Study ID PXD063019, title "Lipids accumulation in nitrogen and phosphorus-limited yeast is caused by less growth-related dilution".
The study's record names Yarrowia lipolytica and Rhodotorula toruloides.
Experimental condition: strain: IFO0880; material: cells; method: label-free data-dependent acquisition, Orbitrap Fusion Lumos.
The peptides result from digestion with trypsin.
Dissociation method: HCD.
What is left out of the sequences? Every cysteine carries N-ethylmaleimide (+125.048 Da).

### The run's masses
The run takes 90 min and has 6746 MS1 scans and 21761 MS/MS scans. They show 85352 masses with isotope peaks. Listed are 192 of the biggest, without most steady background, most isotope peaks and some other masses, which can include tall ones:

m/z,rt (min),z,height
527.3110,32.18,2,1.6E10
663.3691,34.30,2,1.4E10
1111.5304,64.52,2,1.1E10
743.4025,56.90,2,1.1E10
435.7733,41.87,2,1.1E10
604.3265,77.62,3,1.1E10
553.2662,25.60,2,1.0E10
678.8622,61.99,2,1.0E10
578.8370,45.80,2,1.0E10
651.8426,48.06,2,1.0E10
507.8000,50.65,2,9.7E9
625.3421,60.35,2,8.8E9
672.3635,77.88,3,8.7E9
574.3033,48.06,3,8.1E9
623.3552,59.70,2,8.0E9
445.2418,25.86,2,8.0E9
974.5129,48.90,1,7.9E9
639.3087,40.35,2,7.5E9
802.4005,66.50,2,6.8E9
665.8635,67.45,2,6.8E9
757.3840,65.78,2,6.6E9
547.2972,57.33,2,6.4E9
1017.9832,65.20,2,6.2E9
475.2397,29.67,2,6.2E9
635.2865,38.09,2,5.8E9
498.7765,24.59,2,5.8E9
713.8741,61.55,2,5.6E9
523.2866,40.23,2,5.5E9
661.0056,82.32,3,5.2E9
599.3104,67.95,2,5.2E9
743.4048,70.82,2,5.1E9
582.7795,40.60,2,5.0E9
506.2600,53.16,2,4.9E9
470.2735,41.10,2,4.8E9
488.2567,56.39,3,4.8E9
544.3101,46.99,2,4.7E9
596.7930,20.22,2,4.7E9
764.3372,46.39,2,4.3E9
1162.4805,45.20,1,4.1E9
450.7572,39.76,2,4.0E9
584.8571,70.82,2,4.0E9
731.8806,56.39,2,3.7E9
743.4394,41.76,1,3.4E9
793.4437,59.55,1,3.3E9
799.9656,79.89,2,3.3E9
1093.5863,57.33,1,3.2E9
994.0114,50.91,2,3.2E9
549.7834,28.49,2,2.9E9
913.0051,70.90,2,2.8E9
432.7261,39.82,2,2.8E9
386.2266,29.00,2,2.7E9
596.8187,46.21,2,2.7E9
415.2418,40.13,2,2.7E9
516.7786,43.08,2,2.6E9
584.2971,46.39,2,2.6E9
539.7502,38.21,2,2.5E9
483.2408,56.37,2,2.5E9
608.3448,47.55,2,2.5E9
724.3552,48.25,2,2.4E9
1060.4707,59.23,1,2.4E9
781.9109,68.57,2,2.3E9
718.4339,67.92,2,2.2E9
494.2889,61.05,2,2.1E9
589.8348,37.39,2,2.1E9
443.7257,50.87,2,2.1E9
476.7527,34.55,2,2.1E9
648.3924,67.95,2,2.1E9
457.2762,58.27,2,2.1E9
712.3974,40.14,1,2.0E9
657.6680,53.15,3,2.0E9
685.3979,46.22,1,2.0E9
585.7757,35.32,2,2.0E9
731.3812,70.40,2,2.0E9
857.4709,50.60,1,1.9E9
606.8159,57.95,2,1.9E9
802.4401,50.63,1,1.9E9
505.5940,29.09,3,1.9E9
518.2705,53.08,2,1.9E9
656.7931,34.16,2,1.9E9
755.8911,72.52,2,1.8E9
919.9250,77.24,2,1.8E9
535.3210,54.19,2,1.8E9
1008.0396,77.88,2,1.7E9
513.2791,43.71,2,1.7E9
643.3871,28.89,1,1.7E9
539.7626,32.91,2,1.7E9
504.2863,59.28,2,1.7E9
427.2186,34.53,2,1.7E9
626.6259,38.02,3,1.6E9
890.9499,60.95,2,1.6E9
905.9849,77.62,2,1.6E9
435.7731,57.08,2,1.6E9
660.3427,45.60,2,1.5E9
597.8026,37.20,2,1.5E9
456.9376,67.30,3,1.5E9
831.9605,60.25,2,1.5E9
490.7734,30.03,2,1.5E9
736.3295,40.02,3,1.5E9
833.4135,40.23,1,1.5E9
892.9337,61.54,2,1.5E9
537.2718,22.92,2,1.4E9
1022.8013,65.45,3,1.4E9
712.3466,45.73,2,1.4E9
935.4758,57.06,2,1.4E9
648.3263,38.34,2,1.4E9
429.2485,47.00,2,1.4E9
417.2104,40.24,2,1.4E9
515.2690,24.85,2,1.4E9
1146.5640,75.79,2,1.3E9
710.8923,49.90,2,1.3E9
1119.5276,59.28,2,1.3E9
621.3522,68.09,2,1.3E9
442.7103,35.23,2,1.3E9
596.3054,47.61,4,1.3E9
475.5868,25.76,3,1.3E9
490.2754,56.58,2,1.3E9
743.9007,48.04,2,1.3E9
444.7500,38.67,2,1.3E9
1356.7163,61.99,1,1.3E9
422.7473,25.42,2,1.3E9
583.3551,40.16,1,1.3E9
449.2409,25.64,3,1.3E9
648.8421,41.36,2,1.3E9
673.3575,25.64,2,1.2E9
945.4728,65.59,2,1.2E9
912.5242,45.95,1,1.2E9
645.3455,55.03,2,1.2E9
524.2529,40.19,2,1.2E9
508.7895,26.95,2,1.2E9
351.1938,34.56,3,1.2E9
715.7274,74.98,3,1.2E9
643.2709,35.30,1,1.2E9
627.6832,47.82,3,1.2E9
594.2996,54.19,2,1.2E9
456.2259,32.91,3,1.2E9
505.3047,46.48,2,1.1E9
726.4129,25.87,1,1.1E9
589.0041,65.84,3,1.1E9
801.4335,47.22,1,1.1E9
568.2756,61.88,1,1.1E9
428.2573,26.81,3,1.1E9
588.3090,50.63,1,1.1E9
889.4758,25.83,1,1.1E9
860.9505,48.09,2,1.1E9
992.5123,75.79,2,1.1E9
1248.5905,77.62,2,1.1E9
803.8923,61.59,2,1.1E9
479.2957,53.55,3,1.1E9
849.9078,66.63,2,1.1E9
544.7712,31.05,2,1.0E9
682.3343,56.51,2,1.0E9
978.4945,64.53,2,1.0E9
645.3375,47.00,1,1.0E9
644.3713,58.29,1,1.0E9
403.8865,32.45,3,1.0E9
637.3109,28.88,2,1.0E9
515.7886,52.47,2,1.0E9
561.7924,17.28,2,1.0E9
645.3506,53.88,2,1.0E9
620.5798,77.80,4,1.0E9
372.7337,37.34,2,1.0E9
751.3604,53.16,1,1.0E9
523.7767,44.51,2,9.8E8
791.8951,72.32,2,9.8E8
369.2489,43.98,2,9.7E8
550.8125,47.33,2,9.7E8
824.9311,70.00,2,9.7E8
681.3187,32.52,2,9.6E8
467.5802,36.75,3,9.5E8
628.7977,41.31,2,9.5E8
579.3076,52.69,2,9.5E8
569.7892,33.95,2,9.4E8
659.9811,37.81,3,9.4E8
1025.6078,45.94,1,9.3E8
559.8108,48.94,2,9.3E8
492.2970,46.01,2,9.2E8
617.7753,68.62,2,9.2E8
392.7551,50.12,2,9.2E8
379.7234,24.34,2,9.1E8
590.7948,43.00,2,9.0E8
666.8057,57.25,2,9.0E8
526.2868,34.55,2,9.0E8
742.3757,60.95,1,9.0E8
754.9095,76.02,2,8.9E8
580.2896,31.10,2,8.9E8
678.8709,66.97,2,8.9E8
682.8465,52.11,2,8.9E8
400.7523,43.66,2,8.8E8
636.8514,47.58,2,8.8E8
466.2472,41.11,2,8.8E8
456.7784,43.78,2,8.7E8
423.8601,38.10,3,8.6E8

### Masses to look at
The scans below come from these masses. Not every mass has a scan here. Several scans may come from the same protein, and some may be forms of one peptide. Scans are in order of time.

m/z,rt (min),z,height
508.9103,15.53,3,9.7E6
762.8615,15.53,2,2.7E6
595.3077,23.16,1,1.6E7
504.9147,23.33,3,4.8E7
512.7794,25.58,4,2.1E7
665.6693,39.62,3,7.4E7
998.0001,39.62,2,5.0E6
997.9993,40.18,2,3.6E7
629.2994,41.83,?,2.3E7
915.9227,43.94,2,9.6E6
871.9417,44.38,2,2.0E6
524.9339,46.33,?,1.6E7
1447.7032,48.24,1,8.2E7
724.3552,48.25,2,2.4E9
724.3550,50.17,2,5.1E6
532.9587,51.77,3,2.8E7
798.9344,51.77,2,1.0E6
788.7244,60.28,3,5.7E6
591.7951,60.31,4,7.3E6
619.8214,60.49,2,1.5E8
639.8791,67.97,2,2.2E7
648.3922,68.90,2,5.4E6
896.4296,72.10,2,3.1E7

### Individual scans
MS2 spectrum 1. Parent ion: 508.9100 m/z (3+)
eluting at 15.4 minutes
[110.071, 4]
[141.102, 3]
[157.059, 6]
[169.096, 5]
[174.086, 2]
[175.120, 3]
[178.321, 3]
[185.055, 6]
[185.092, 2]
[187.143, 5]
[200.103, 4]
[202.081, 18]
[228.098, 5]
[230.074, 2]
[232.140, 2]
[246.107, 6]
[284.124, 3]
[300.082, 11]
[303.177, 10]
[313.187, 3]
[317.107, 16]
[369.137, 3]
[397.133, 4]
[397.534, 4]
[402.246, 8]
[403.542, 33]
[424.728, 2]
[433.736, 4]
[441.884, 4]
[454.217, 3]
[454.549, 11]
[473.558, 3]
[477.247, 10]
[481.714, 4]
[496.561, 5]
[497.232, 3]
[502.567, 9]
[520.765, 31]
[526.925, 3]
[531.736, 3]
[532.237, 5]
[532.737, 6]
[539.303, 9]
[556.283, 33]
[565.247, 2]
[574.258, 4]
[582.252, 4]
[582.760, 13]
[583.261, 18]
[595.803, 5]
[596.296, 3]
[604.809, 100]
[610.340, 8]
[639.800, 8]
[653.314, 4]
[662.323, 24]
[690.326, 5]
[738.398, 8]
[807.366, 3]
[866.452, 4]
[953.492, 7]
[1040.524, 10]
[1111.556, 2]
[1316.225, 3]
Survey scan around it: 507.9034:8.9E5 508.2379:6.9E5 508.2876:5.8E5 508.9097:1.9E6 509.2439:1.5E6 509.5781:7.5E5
Assigned peaks: 175.120 (y1+ +R), 232.140 (y2+ +G), 303.177 (y3+ +A), 402.246 (y4+ +V), 539.303 (y5+ +H), 610.340 (y6+ +A), 738.398 (y7+ +Q), 866.452 (y8+ +Q), 433.736 (y8++), 953.492 (y9+ +S), 477.247 (y9++), 1040.524 (y10+ +S), 520.765 (y10++), 1111.556 (y11+ +A), 556.283 (y11++), 604.809 (y12++ +P), 403.542 (y12+++), 662.323 (y13++ +D), 441.884 (y13+++), 202.081 (b2+ +SN), 317.107 (b3+ +D), 595.803 (y12-H2O++), 596.296 (y12-NH3++), 653.314 (y13-H2O++), 185.055 (b2-NH3+), 300.082 (b3-NH3+), 397.133 (b4-NH3+), 174.086 (a2+), 141.102 (int. PA-CO), 169.096 (int. PA), 200.103 (int. QA), 228.098 (int. ASS-H2O), 246.107 (int. ASS), 284.124 (int. DPA), 110.071 (Imm-H)
Peptide: SNDPASSQQAHVAGR, probability 98%
From: DNA damage-inducible protein 1 (FGENESH: predicted gene_1.133, A0A0K3C6L5)

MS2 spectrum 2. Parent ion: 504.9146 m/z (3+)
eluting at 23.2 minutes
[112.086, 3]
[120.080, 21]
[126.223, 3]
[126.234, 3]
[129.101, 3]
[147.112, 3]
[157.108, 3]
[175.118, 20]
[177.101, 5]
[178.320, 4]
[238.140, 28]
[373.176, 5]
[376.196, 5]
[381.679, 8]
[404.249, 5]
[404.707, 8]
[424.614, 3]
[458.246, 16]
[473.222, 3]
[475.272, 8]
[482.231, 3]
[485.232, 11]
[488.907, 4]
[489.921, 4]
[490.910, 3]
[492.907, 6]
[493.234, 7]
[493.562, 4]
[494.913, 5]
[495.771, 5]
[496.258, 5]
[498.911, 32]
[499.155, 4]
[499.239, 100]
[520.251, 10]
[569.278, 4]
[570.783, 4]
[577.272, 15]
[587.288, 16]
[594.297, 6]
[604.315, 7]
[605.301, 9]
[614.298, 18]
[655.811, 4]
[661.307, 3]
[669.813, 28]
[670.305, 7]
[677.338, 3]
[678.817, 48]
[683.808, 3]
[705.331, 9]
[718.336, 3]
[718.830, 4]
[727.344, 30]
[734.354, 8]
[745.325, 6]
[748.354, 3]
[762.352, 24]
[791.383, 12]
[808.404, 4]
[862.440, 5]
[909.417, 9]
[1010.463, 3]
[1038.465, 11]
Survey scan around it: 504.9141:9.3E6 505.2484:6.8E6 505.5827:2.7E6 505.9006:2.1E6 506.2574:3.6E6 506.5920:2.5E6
Assigned peaks: 175.118 (y1+ +R), 475.272 (y4+ +GSR), 238.140 (y4++), 604.315 (y5+ +E), 376.196 (y6++ +F), 808.404 (y7+ +G), 404.707 (y7++), 570.783 (y10++ +FGQ), 614.298 (y11++ +S), 678.817 (y12++ +E), 520.251 (b4+), 577.272 (b5+ +G), 705.331 (b6+ +Q), 762.352 (b7+ +G), 381.679 (b7++), 909.417 (b8+ +F), 1038.465 (b9+ +E), 669.813 (b12++ +GSR), 157.108 (y1-H2O+), 458.246 (y4-NH3+), 587.288 (y5-NH3+), 734.354 (y6-NH3+), 791.383 (y7-NH3+), 670.305 (y12-NH3++), 745.325 (b7-NH3+), 661.307 (b12-NH3++), 677.338 (a6+), 1010.463 (a9+), 498.911 (precursor-H2O+++), 499.239 (precursor-NH3+++), 112.086 (Imm-R-NH3), 120.080 (Imm-F)
Peptide: RESFGQGFEGSRR, probability 99%
From: cAMP-dependent protein kinase regulatory subunit (RHTO0S_05e01640g, A0A061AY57)

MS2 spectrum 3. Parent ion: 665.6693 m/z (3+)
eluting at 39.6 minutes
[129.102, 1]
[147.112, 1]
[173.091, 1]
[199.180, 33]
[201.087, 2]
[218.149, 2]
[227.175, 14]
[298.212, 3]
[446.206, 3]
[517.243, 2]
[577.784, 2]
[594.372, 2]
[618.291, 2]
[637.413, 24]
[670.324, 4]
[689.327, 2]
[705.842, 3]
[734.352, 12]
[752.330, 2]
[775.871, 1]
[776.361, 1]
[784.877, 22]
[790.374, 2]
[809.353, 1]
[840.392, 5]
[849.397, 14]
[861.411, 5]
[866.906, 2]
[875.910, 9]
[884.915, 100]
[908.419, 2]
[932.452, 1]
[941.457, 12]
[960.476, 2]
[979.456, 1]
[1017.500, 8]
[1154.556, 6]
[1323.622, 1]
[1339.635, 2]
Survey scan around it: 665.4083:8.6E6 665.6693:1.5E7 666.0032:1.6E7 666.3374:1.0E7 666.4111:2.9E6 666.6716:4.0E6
Assigned peaks: 147.112 (y1+ +K), 218.149 (y2+ +A), 446.206 (y3+ +C), 517.243 (y4+ +A), 618.291 (y5+ +T), 689.327 (y6+ +A), 790.374 (y7+ +T), 861.411 (y8+ +A), 960.476 (y9+ +V), 1017.500 (y10+ +G), 1154.556 (y11+ +H), 577.784 (y11++), 1339.635 (y13+ +GQ), 670.324 (y13++), 705.842 (y14++ +A), 734.352 (y15++ +G), 784.877 (y16++ +T), 849.397 (y17++ +E), 884.915 (y18++ +A), 941.457 (y19++ +I), 227.175 (b2+ +II), 298.212 (b3+ +A), 129.102 (y1-H2O+), 775.871 (y16-H2O++), 776.361 (y16-NH3++), 840.392 (y17-H2O++), 875.910 (y18-H2O++), 932.452 (y19-H2O++), 199.180 (a2+), 173.091 (int. AT), 201.087 (int. AE)
Peptide: IIAETGAGQHGVATATACAK, probability 99%
From: Tryptophan synthase (FGENESH: predicted gene_1.799, A0A0K3C7V9)

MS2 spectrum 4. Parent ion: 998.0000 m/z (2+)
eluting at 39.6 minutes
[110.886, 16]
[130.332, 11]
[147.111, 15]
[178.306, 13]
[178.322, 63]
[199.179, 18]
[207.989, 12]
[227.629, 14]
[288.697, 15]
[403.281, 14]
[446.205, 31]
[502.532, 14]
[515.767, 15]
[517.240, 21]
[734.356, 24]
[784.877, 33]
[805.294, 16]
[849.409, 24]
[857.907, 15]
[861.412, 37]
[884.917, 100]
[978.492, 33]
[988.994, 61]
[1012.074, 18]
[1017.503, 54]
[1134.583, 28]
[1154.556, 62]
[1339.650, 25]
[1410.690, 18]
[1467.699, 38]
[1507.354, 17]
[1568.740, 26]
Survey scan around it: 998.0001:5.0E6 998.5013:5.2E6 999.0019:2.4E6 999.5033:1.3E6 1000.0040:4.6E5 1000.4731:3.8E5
The same neutral mass as scan 3, in a different charge state and at about the same time. Shared peaks include scan 3's y8+, y10+, y11+, y13+, y15++, y16++, y17++ and y18++.
Assigned peaks: 147.111 (y1+ +K), 446.205 (y3+ +CA), 517.240 (y4+ +A), 861.412 (y8+), 1017.503 (y10+ +GV), 1154.556 (y11+ +H), 1339.650 (y13+ +GQ), 1410.690 (y14+ +A), 1467.699 (y15+ +G), 734.356 (y15++), 1568.740 (y16+ +T), 784.877 (y16++), 849.409 (y17++ +E), 884.917 (y18++ +A), 978.492 (b10+), 1134.583 (b12+ +GV), 199.179 (a2+), 988.994 (precursor-H2O++)
Peptide: IIAETGAGQHGVATATACAK, probability 99%
From: Tryptophan synthase (FGENESH: predicted gene_1.799, A0A0K3C7V9)

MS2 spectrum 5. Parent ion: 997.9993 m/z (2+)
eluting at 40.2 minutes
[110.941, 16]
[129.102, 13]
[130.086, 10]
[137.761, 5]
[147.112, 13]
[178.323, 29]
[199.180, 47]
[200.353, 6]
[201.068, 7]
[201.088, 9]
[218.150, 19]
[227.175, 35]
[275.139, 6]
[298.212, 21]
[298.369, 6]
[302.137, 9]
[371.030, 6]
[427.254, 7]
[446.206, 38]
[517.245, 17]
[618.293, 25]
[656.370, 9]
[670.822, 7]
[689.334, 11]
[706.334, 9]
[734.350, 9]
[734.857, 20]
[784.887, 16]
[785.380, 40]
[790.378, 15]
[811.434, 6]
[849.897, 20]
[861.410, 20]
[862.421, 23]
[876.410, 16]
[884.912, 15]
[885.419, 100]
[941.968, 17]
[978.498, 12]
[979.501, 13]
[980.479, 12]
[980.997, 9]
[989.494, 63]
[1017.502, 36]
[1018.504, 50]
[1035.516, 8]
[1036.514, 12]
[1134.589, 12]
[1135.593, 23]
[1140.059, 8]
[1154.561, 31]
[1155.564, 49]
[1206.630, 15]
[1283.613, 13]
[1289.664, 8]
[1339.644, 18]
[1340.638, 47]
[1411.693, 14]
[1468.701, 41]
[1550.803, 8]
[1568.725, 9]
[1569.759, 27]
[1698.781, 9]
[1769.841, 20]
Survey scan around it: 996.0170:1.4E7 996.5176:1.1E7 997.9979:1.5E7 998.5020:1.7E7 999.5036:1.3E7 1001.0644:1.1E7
Same precursor as scan 4. Recurring here: that scan's y8+, y10+, y11+, y13+, y15++, y16+, y16++ and y18++.
Assigned peaks: 147.112 (y1+ +K), 218.150 (y2+ +A), 446.206 (y3+ +C), 517.245 (y4+ +A), 618.293 (y5+ +T), 689.334 (y6+ +A), 790.378 (y7+ +T), 861.410 (y8+ +A), 1017.502 (y10+ +GV), 1154.561 (y11+ +H), 1339.644 (y13+ +GQ), 734.350 (y15++ +GA), 1568.725 (y16+ +T), 784.887 (y16++), 884.912 (y18++ +AE), 227.175 (b2+ +II), 298.212 (b3+ +A), 427.254 (b4+ +E), 656.370 (b7+ +TGA), 978.498 (b10+ +GQH), 1035.516 (b11+ +G), 1134.589 (b12+ +V), 129.102 (y1-H2O+), 130.086 (y1-NH3+), 876.410 (y18-NH3++), 1018.504 (b11-NH3+), 1289.664 (b14-NH3+), 199.180 (a2+), 989.494 (precursor-NH3++), 201.088 (int. AE), 979.501 (b10+ isotope)
Peptide: IIAETGAGQHGVATATACAK, probability 99%
From: Tryptophan synthase (FGENESH: predicted gene_1.799, A0A0K3C7V9)

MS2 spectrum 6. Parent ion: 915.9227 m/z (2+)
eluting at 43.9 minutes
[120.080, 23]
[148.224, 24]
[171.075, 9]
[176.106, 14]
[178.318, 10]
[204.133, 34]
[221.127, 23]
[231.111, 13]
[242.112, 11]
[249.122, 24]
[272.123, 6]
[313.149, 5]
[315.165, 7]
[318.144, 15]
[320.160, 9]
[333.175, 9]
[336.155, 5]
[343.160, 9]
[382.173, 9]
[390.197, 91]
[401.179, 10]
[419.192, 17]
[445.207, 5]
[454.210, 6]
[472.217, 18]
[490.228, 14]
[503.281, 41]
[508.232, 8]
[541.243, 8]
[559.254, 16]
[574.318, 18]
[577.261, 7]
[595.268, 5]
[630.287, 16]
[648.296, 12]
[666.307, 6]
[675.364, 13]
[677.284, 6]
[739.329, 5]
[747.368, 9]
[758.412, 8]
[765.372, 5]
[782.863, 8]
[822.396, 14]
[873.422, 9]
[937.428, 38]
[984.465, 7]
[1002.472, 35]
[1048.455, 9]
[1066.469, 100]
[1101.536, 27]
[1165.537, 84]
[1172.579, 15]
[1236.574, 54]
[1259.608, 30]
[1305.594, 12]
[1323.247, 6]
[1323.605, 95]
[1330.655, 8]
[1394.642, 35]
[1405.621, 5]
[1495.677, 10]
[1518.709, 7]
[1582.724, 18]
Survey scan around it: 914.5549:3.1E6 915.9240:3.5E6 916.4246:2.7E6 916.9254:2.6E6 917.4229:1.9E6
Assigned peaks: 204.133 (y2+ +GK), 333.175 (y3+ +E), 390.197 (y4+ +G), 503.281 (y5+ +I), 574.318 (y6+ +A), 675.364 (y7+ +T), 822.396 (y8+ +M[+15.9949]), 937.428 (y9+ +D), 1066.469 (y10+ +E), 1165.537 (y11+ +V), 1236.574 (y12+ +A), 1323.605 (y13+ +S), 1394.642 (y14+ +A), 1495.677 (y15+ +T), 1582.724 (y16+ +S), 249.122 (b2+ +FT), 336.155 (b3+ +S), 508.232 (b5+ +TA), 595.268 (b6+ +S), 666.307 (b7+ +A), 765.372 (b8+ +V), 315.165 (y3-H2O+), 873.422 (y9-CH4SO+), 1002.472 (y10-CH4SO+), 1048.455 (y10-H2O+), 1101.536 (y11-CH4SO+), 1172.579 (y12-CH4SO+), 1259.608 (y13-CH4SO+), 1305.594 (y13-H2O+), 782.863 (y16-H2O++), 231.111 (b2-H2O+), 318.144 (b3-H2O+), 419.192 (b4-H2O+), 490.228 (b5-H2O+), 577.261 (b6-H2O+), 648.296 (b7-H2O+), 747.368 (b8-H2O+), 221.127 (a2+), 120.080 (Imm-F)
Peptide: FTSTASAVEDM[+15.9949]TAIGEGK, probability 99%
From: Nucleolar protein 58 (FGENESH: predicted gene_1.768, A0A0K3C8G5)

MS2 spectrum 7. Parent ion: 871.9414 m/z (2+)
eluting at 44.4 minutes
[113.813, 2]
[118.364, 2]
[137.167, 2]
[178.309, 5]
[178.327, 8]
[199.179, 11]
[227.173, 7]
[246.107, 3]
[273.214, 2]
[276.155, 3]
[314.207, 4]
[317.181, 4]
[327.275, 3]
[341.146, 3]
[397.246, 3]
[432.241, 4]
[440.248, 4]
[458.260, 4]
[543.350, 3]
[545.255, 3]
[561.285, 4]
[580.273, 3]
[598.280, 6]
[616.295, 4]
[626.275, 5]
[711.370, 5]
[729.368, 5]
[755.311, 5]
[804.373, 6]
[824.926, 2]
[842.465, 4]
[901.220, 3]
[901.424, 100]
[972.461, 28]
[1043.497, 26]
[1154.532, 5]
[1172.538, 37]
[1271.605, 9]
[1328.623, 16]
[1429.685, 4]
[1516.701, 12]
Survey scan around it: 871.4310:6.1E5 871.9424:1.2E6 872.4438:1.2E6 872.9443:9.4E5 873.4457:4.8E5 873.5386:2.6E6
Assigned peaks: 276.155 (y2+ +EK), 432.241 (y4+ +GV), 561.285 (y5+ +E), 804.373 (y8+ +GAD), 901.424 (y9+ +P), 972.461 (y10+ +A), 1043.497 (y11+ +A), 1172.538 (y12+ +E), 1271.605 (y13+ +V), 1328.623 (y14+ +G), 1429.685 (y15+ +T), 1516.701 (y16+ +S), 227.173 (b2+ +LI), 314.207 (b3+ +S), 842.465 (b9+), 1154.532 (y12-H2O+), 397.246 (b4-H2O+), 199.179 (a2+), 246.107 (int. STG), 341.146 (int. PGAD)
Peptide: LISTGVEAAPGADEGVEK, probability 99%
From: Nucleolar protein 58 (FGENESH: predicted gene_1.768, A0A0K3C8G5)

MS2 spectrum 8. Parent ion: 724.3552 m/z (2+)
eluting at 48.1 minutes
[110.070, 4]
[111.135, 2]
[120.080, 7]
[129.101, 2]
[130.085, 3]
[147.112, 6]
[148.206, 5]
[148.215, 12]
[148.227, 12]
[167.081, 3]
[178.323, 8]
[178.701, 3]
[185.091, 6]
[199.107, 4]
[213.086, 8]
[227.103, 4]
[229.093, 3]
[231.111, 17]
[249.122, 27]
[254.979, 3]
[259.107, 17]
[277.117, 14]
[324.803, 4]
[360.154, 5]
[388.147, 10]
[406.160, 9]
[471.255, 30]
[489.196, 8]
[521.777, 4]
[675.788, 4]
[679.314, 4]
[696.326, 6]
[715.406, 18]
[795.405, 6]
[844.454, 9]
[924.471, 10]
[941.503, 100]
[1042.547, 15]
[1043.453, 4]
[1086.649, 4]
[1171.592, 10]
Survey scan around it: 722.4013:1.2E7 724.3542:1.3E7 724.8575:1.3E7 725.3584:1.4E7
Assigned peaks: 147.112 (y1+ +K), 715.406 (y7+), 844.454 (y8+ +E), 941.503 (y9+ +P), 471.255 (y9++), 1042.547 (y10+ +T), 521.777 (y10++), 1171.592 (y11+ +E), 277.117 (b2+ +EF), 406.160 (b3+ +E), 129.101 (y1-H2O+), 130.085 (y1-NH3+), 924.471 (y9-NH3+), 259.107 (b2-H2O+), 388.147 (b3-H2O+), 489.196 (b4-H2O+), 249.122 (a2+), 199.107 (int. TP), 227.103 (int. PE), 229.093 (int. NN), 120.080 (Imm-F)
Peptide: EFETPEGANNLVK, probability 99%
From: Nucleolar protein 58 (FGENESH: predicted gene_1.768, A0A0K3C8G5)

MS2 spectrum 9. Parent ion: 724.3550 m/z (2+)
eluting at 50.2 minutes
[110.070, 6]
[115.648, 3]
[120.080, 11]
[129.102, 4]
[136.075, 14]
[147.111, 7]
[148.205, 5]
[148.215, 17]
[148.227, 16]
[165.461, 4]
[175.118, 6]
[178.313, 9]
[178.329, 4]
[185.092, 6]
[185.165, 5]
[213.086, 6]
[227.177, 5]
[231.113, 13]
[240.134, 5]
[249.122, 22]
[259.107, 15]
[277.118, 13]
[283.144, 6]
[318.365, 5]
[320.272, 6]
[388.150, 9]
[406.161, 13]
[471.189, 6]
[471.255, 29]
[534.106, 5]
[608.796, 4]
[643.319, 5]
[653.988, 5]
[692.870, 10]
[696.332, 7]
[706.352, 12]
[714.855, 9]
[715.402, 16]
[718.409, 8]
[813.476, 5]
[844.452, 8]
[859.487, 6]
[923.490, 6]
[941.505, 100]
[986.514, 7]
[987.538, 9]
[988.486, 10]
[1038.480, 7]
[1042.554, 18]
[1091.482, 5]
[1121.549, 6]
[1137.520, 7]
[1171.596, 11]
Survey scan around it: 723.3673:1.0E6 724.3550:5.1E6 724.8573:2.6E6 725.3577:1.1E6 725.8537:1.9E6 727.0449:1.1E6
Same precursor as scan 8, but 2 min later. Shared peaks include scan 8's b3+, y1+, y7+, y8+, y9+, y9++, y10+ and y11+.
Assigned peaks: 147.111 (y1+ +K), 715.402 (y7+), 844.452 (y8+ +E), 941.505 (y9+ +P), 471.255 (y9++), 1042.554 (y10+ +T), 1171.596 (y11+ +E), 277.118 (b2+ +EF), 406.161 (b3+ +E), 129.102 (y1-H2O+), 923.490 (y9-H2O+), 259.107 (b2-H2O+), 388.150 (b3-H2O+), 249.122 (a2+), 120.080 (Imm-F)
Peptide: EFETPEGANNLVK, probability 99%
From: Nucleolar protein 58 (FGENESH: predicted gene_1.768, A0A0K3C8G5)

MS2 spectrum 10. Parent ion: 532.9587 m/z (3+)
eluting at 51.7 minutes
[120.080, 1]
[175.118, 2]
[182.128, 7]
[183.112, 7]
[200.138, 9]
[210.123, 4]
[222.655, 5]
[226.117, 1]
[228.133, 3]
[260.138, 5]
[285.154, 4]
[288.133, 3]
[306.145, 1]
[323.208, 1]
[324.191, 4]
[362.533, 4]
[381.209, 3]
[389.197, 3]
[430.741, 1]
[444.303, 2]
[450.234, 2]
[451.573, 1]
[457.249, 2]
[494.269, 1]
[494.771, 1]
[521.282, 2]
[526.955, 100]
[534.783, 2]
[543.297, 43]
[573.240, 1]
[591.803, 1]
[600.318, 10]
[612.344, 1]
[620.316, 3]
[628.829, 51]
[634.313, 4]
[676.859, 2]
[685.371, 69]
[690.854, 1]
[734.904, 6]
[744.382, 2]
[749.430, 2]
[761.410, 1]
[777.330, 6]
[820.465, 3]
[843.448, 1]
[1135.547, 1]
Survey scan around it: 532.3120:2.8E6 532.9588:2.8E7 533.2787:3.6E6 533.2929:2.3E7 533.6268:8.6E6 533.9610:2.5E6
Assigned peaks: 175.118 (y1+ +R), 444.303 (y3+ +LR), 222.655 (y3++), 761.410 (y6+ +MAD), 381.209 (y6++), 430.741 (y7++ +V), 494.771 (y8++ +Q), 543.297 (y9++ +P), 600.318 (y10++ +N), 628.829 (y11++ +G), 685.371 (y12++ +L), 457.249 (y12+++), 734.904 (y13++ +V), 228.133 (b2+ +QV), 744.382 (y6-NH3+), 843.448 (y7-NH3+), 534.783 (y9-NH3++), 591.803 (y10-NH3++), 620.316 (y11-NH3++), 676.859 (y12-NH3++), 210.123 (b2-H2O+), 323.208 (b3-H2O+), 324.191 (b3-NH3+), 494.269 (b5-H2O+), 1135.547 (b11-H2O+), 200.138 (a2+), 526.955 (precursor-H2O+++), 226.117 (int. PQ), 285.154 (int. LGN)
Peptide: QVLGNPQVMADLRR, probability 99%
From: DNA damage-inducible protein 1 (FGENESH: predicted gene_1.133, A0A0K3C6L5)

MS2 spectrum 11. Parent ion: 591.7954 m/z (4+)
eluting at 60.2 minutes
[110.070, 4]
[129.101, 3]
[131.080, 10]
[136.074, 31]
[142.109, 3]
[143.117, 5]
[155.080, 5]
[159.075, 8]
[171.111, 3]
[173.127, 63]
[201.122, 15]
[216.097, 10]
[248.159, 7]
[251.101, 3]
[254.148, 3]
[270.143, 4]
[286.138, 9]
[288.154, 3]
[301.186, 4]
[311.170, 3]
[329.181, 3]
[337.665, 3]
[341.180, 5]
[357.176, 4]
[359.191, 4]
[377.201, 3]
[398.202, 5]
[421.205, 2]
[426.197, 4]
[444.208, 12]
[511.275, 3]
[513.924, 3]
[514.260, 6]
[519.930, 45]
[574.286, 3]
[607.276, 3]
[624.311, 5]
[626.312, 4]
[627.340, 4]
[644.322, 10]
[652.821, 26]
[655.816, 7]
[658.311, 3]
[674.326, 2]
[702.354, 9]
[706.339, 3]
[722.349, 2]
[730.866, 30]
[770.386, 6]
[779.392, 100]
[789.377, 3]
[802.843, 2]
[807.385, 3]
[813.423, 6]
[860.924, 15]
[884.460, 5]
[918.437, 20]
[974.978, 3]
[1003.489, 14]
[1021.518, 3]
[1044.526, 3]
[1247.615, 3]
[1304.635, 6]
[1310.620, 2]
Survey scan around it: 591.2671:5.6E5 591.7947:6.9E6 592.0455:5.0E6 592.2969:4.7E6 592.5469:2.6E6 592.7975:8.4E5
Assigned peaks: 248.159 (y2+ +TK), 377.201 (y3+ +E), 514.260 (y4+ +H), 627.340 (y5+ +L), 813.423 (y6+ +W), 884.460 (y7+ +A), 1021.518 (y8+ +H), 341.180 (y8+++), 1247.615 (y10+ +PE), 624.311 (y10++), 1304.635 (y11+ +G), 652.821 (y11++), 702.354 (y12++ +V), 730.866 (y13++ +G), 779.392 (y14++ +P), 519.930 (y14+++), 860.924 (y15++ +Y), 574.286 (y15+++), 918.437 (y16++ +D), 974.978 (y17++ +L), 1003.489 (y18++ +G), 201.122 (b2+ +SI), 288.154 (b3+ +S), 359.191 (b4+ +A), 644.322 (b7+ +GLD), 807.385 (b8+ +Y), 706.339 (b20+++), 129.101 (y1-H2O+), 722.349 (y13-NH3++), 770.386 (y14-H2O++), 270.143 (b3-H2O+), 398.202 (b5-H2O+), 626.312 (b7-H2O+), 789.377 (b8-H2O+), 173.127 (a2+), 131.080 (int. SA-CO), 143.117 (int. GL-CO), 155.080 (int. PG), 159.075 (int. SA), 171.111 (int. GL), 216.097 (int. SAG), 254.148 (int. PGV), 286.138 (int. GLD), 311.170 (int. PGVG), 329.181 (int. ISAG), 357.176 (int. AGLD), 110.070 (Imm-H), 136.074 (Imm-Y)
Peptide: SISAGLDYPGVGPEHAWLHETK, probability 99%
From: Tryptophan synthase (FGENESH: predicted gene_1.799, A0A0K3C7V9)

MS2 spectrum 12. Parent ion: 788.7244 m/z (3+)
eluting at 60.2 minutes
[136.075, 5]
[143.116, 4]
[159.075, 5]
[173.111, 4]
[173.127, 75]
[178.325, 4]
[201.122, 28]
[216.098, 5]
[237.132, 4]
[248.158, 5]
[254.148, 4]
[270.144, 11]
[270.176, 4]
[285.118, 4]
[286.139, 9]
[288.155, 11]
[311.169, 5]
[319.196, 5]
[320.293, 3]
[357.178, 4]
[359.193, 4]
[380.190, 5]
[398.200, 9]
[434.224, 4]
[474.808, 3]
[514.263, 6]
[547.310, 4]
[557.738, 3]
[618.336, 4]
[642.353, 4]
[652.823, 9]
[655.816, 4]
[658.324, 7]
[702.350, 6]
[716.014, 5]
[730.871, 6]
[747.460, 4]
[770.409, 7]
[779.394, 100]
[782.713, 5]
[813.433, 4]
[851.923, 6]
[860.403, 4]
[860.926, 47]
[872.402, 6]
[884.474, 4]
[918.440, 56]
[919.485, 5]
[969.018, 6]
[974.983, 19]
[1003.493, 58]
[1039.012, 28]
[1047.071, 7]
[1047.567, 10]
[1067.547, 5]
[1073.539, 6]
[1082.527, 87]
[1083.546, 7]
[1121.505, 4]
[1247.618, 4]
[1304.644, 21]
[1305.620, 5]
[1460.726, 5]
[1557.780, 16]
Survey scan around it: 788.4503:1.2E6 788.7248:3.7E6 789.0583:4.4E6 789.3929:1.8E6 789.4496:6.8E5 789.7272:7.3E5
Same neutral mass as scan 11, in a different charge state and at about the same time. The peaks in common include that scan's y11+, y11++, y13++, y14++, y15++, y16++, y17++ and y18++.
Assigned peaks: 248.158 (y2+ +TK), 514.263 (y4+ +HE), 813.433 (y6+ +WL), 1247.618 (y10+), 1304.644 (y11+ +G), 652.823 (y11++), 1460.726 (y13+ +GV), 730.871 (y13++), 1557.780 (y14+ +P), 779.394 (y14++), 860.926 (y15++ +Y), 918.440 (y16++ +D), 974.983 (y17++ +L), 1003.493 (y18++ +G), 1039.012 (y19++ +A), 1082.527 (y20++ +S), 201.122 (b2+ +SI), 288.155 (b3+ +S), 359.193 (b4+ +A), 434.224 (y7-NH3++), 851.923 (y15-H2O++), 270.144 (b3-H2O+), 398.200 (b5-H2O+), 860.403 (b17-H2O++), 173.127 (a2+), 159.075 (int. SA), 216.098 (int. SAG), 286.139 (int. GLD), 311.169 (int. PGVG), 357.178 (int. AGLD), 380.190 (int. LHE), 136.075 (Imm-Y)
Peptide: SISAGLDYPGVGPEHAWLHETK, probability 99%
From: Tryptophan synthase (FGENESH: predicted gene_1.799, A0A0K3C7V9)

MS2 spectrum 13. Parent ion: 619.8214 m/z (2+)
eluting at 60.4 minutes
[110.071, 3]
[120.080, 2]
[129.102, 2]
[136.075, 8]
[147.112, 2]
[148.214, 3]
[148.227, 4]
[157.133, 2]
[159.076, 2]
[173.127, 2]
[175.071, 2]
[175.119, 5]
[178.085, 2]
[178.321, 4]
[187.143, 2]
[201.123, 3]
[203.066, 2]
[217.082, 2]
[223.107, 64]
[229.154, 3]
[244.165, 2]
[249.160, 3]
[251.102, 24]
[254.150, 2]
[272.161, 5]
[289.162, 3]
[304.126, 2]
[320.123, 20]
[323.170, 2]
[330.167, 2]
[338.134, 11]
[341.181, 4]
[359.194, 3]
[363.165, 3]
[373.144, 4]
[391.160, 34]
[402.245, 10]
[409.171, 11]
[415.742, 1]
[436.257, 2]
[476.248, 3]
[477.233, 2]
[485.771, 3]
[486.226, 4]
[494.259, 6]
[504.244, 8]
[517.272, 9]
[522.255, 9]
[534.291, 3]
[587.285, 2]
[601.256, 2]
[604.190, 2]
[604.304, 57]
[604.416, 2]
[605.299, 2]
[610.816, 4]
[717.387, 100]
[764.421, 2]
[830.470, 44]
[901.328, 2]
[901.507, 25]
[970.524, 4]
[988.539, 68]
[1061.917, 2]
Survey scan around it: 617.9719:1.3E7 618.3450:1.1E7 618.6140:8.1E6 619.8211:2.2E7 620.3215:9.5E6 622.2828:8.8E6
Assigned peaks: 175.119 (y1+ +R), 289.162 (y2+ +N), 402.245 (y3+ +L), 517.272 (y4+ +D), 604.304 (y5+ +S), 717.387 (y6+ +L), 359.194 (y6++), 830.470 (y7+ +I), 415.742 (y7++), 901.507 (y8+ +A), 988.539 (y9+ +S), 251.102 (b2+ +SY), 338.134 (b3+ +S), 409.171 (b4+ +A), 522.255 (b5+ +I), 970.524 (y9-H2O+), 485.771 (y9-H2O++), 320.123 (b3-H2O+), 391.160 (b4-H2O+), 504.244 (b5-H2O+), 223.107 (a2+), 494.259 (a5+), 610.816 (precursor-H2O++), 159.076 (int. SA), 173.127 (int. LS-CO), 175.071 (int. SD-CO), 201.123 (int. LS), 203.066 (int. SD), 254.150 (int. SAI-H2O), 272.161 (int. SAI), 136.075 (Imm-Y)
Peptide: SYSAILSDLNR, probability 99%
From: cAMP-dependent protein kinase regulatory subunit (RHTO0S_05e01640g, A0A061AY57)

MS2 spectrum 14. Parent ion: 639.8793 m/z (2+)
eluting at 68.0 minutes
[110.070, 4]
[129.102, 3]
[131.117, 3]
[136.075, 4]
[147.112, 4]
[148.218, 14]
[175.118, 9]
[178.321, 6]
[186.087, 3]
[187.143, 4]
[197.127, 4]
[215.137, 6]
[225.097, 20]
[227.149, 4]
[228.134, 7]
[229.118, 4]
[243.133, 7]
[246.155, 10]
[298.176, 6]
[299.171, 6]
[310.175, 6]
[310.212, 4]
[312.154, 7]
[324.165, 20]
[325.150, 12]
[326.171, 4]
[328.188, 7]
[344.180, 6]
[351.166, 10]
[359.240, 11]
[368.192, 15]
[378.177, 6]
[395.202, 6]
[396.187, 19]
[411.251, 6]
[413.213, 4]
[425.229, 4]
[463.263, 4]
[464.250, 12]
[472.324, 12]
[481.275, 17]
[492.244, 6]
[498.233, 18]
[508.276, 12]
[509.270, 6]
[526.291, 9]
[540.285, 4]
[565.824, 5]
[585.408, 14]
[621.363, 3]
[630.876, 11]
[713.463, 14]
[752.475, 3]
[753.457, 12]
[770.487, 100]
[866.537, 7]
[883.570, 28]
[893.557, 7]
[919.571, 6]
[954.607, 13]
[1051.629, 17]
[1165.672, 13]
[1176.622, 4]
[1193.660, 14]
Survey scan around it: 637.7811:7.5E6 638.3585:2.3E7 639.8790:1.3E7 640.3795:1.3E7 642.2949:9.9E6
Assigned peaks: 175.118 (y1+ +R), 246.155 (y2+ +A), 359.240 (y3+ +I), 472.324 (y4+ +L), 585.408 (y5+ +I), 713.463 (y6+ +Q), 770.487 (y7+ +G), 883.570 (y8+ +I), 954.607 (y9+ +A), 1051.629 (y10+ +N[-17.0265]), 1165.672 (y11+ +N), 228.134 (b2+ +IN), 325.150 (b3+ +N[-17.0265]), 396.187 (b4+ +A), 509.270 (b5+ +I), 753.457 (y7-NH3+), 866.537 (y8-NH3+), 378.177 (b4-H2O+), 492.244 (b5-NH3+), 368.192 (a4+), 481.275 (a5+), 630.876 (precursor-H2O++), 186.087 (int. GQ), 299.171 (int. IGQ)
Peptide: INN[-17.0265]AIGQILIAR, probability 90%
From: Tryptophan synthase (FGENESH: predicted gene_1.799, A0A0K3C7V9)

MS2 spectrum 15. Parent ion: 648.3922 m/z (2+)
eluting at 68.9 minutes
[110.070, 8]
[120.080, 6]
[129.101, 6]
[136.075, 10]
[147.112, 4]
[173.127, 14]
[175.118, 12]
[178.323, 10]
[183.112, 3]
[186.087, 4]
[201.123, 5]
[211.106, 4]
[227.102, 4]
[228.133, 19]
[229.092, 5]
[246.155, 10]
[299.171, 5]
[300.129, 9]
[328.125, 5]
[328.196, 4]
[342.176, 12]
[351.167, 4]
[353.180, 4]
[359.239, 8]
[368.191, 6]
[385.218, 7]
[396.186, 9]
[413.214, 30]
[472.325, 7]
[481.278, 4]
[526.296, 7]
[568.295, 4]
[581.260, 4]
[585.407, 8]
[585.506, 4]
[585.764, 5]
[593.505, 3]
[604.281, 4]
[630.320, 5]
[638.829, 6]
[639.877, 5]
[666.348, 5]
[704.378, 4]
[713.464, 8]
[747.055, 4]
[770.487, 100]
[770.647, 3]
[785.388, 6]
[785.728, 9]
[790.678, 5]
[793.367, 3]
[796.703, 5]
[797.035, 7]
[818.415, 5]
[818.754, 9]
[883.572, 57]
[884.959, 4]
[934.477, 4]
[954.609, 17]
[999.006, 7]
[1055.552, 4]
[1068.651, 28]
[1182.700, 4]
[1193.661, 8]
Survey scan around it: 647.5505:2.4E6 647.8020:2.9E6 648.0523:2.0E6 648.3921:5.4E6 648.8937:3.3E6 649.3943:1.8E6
Against scan 14, the neutral mass is about 17.03 Da heavier. Recurring here: that scan's y2+, y3+, y4+, y5+, y6+, y7+, y8+ and y9+. Shifted by that mass: that scan's b3+ to 342.176, b4+ to 413.214, b5+ to 526.296, y10+ to 1068.651, y11+ to 1182.700.
Assigned peaks: 175.118 (y1+ +R), 246.155 (y2+ +A), 359.239 (y3+ +I), 472.325 (y4+ +L), 585.407 (y5+ +I), 713.464 (y6+ +Q), 770.487 (y7+ +G), 883.572 (y8+ +I), 954.609 (y9+ +A), 1068.651 (y10+ +N), 1182.700 (y11+ +N), 228.133 (b2+ +IN), 342.176 (b3+ +N), 413.214 (b4+ +A), 526.296 (b5+ +I), 211.106 (b2-NH3+), 396.186 (b4-NH3+), 385.218 (a4+), 639.877 (precursor-NH3++), 186.087 (int. NA), 229.092 (int. NN), 299.171 (int. NAI), 300.129 (int. NNA)
Peptide: INNAIGQILIAR, probability 99%
From: Tryptophan synthase (FGENESH: predicted gene_1.799, A0A0K3C7V9)

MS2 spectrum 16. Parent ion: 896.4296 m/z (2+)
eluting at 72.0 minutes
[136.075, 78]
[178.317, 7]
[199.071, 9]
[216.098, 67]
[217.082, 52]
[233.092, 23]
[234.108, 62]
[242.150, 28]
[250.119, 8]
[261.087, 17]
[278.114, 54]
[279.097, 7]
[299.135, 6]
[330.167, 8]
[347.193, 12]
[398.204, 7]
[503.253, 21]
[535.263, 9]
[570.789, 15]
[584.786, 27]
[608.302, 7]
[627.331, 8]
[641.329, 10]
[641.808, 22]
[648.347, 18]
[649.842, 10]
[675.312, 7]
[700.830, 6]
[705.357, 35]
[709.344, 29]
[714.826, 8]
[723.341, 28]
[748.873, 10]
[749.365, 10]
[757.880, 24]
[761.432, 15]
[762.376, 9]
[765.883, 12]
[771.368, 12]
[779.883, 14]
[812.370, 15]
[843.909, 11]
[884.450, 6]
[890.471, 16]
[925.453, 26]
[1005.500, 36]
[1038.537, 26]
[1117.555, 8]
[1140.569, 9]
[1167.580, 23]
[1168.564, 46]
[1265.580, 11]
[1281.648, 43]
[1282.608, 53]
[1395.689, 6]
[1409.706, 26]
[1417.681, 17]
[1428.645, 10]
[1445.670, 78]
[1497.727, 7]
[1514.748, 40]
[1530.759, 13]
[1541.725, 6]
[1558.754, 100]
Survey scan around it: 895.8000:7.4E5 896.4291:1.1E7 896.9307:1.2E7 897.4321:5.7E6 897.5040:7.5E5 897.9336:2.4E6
Assigned peaks: none made
Peptide: unknown

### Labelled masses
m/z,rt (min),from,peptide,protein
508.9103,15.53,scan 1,SNDPASSQQAHVAGR,DNA damage-inducible protein 1 (A0A0K3C6L5)
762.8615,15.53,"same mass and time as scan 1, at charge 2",SNDPASSQQAHVAGR,DNA damage-inducible protein 1 (A0A0K3C6L5)
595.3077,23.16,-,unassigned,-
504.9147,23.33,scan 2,RESFGQGFEGSRR,cAMP-dependent protein kinase regulatory subunit (A0A061AY57)
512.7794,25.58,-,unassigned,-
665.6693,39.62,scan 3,IIAETGAGQHGVATATACAK,Tryptophan synthase (A0A0K3C7V9)
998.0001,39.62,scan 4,IIAETGAGQHGVATATACAK,Tryptophan synthase (A0A0K3C7V9)
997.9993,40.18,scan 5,IIAETGAGQHGVATATACAK,Tryptophan synthase (A0A0K3C7V9)
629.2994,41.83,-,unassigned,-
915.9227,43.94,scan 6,FTSTASAVEDM[+15.9949]TAIGEGK,Nucleolar protein 58 (A0A0K3C8G5)
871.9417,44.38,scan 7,LISTGVEAAPGADEGVEK,Nucleolar protein 58 (A0A0K3C8G5)
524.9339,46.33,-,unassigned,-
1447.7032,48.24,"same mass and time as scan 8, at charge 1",EFETPEGANNLVK,Nucleolar protein 58 (A0A0K3C8G5)
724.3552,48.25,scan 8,EFETPEGANNLVK,Nucleolar protein 58 (A0A0K3C8G5)
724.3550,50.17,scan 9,EFETPEGANNLVK,Nucleolar protein 58 (A0A0K3C8G5)
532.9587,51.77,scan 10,QVLGNPQVMADLRR,DNA damage-inducible protein 1 (A0A0K3C6L5)
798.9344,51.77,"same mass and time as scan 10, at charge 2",QVLGNPQVMADLRR,DNA damage-inducible protein 1 (A0A0K3C6L5)
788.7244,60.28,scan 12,SISAGLDYPGVGPEHAWLHETK,Tryptophan synthase (A0A0K3C7V9)
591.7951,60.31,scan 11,SISAGLDYPGVGPEHAWLHETK,Tryptophan synthase (A0A0K3C7V9)
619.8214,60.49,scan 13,SYSAILSDLNR,cAMP-dependent protein kinase regulatory subunit (A0A061AY57)
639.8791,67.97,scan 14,INN[-17.0265]AIGQILIAR,Tryptophan synthase (A0A0K3C7V9)
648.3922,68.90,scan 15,INNAIGQILIAR,Tryptophan synthase (A0A0K3C7V9)
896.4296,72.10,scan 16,unassigned,-

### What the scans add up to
- Scans 1 and 10: 2 peptides of DNA damage-inducible protein 1 (FGENESH: predicted gene_1.133, A0A0K3C6L5). These scans cover residues 75-89 and 101-114 of its 453 residues.
- Scans 2 and 13: 2 peptides of cAMP-dependent protein kinase regulatory subunit (RHTO0S_05e01640g, A0A061AY57). These scans cover residues 6-16 and 593-605 of its 614 residues.
- Scans 3, 4, 5, 11, 12, 14 and 15: 3 peptides of Tryptophan synthase (FGENESH: predicted gene_1.799, A0A0K3C7V9). These scans cover residues 381-392, 399-418 and 592-613 of its 704 residues.
- Scans 6, 7, 8 and 9: 3 peptides of Nucleolar protein 58 (FGENESH: predicted gene_1.768, A0A0K3C8G5). These scans cover residues 31-43, 50-67 and 450-467 of its 548 residues.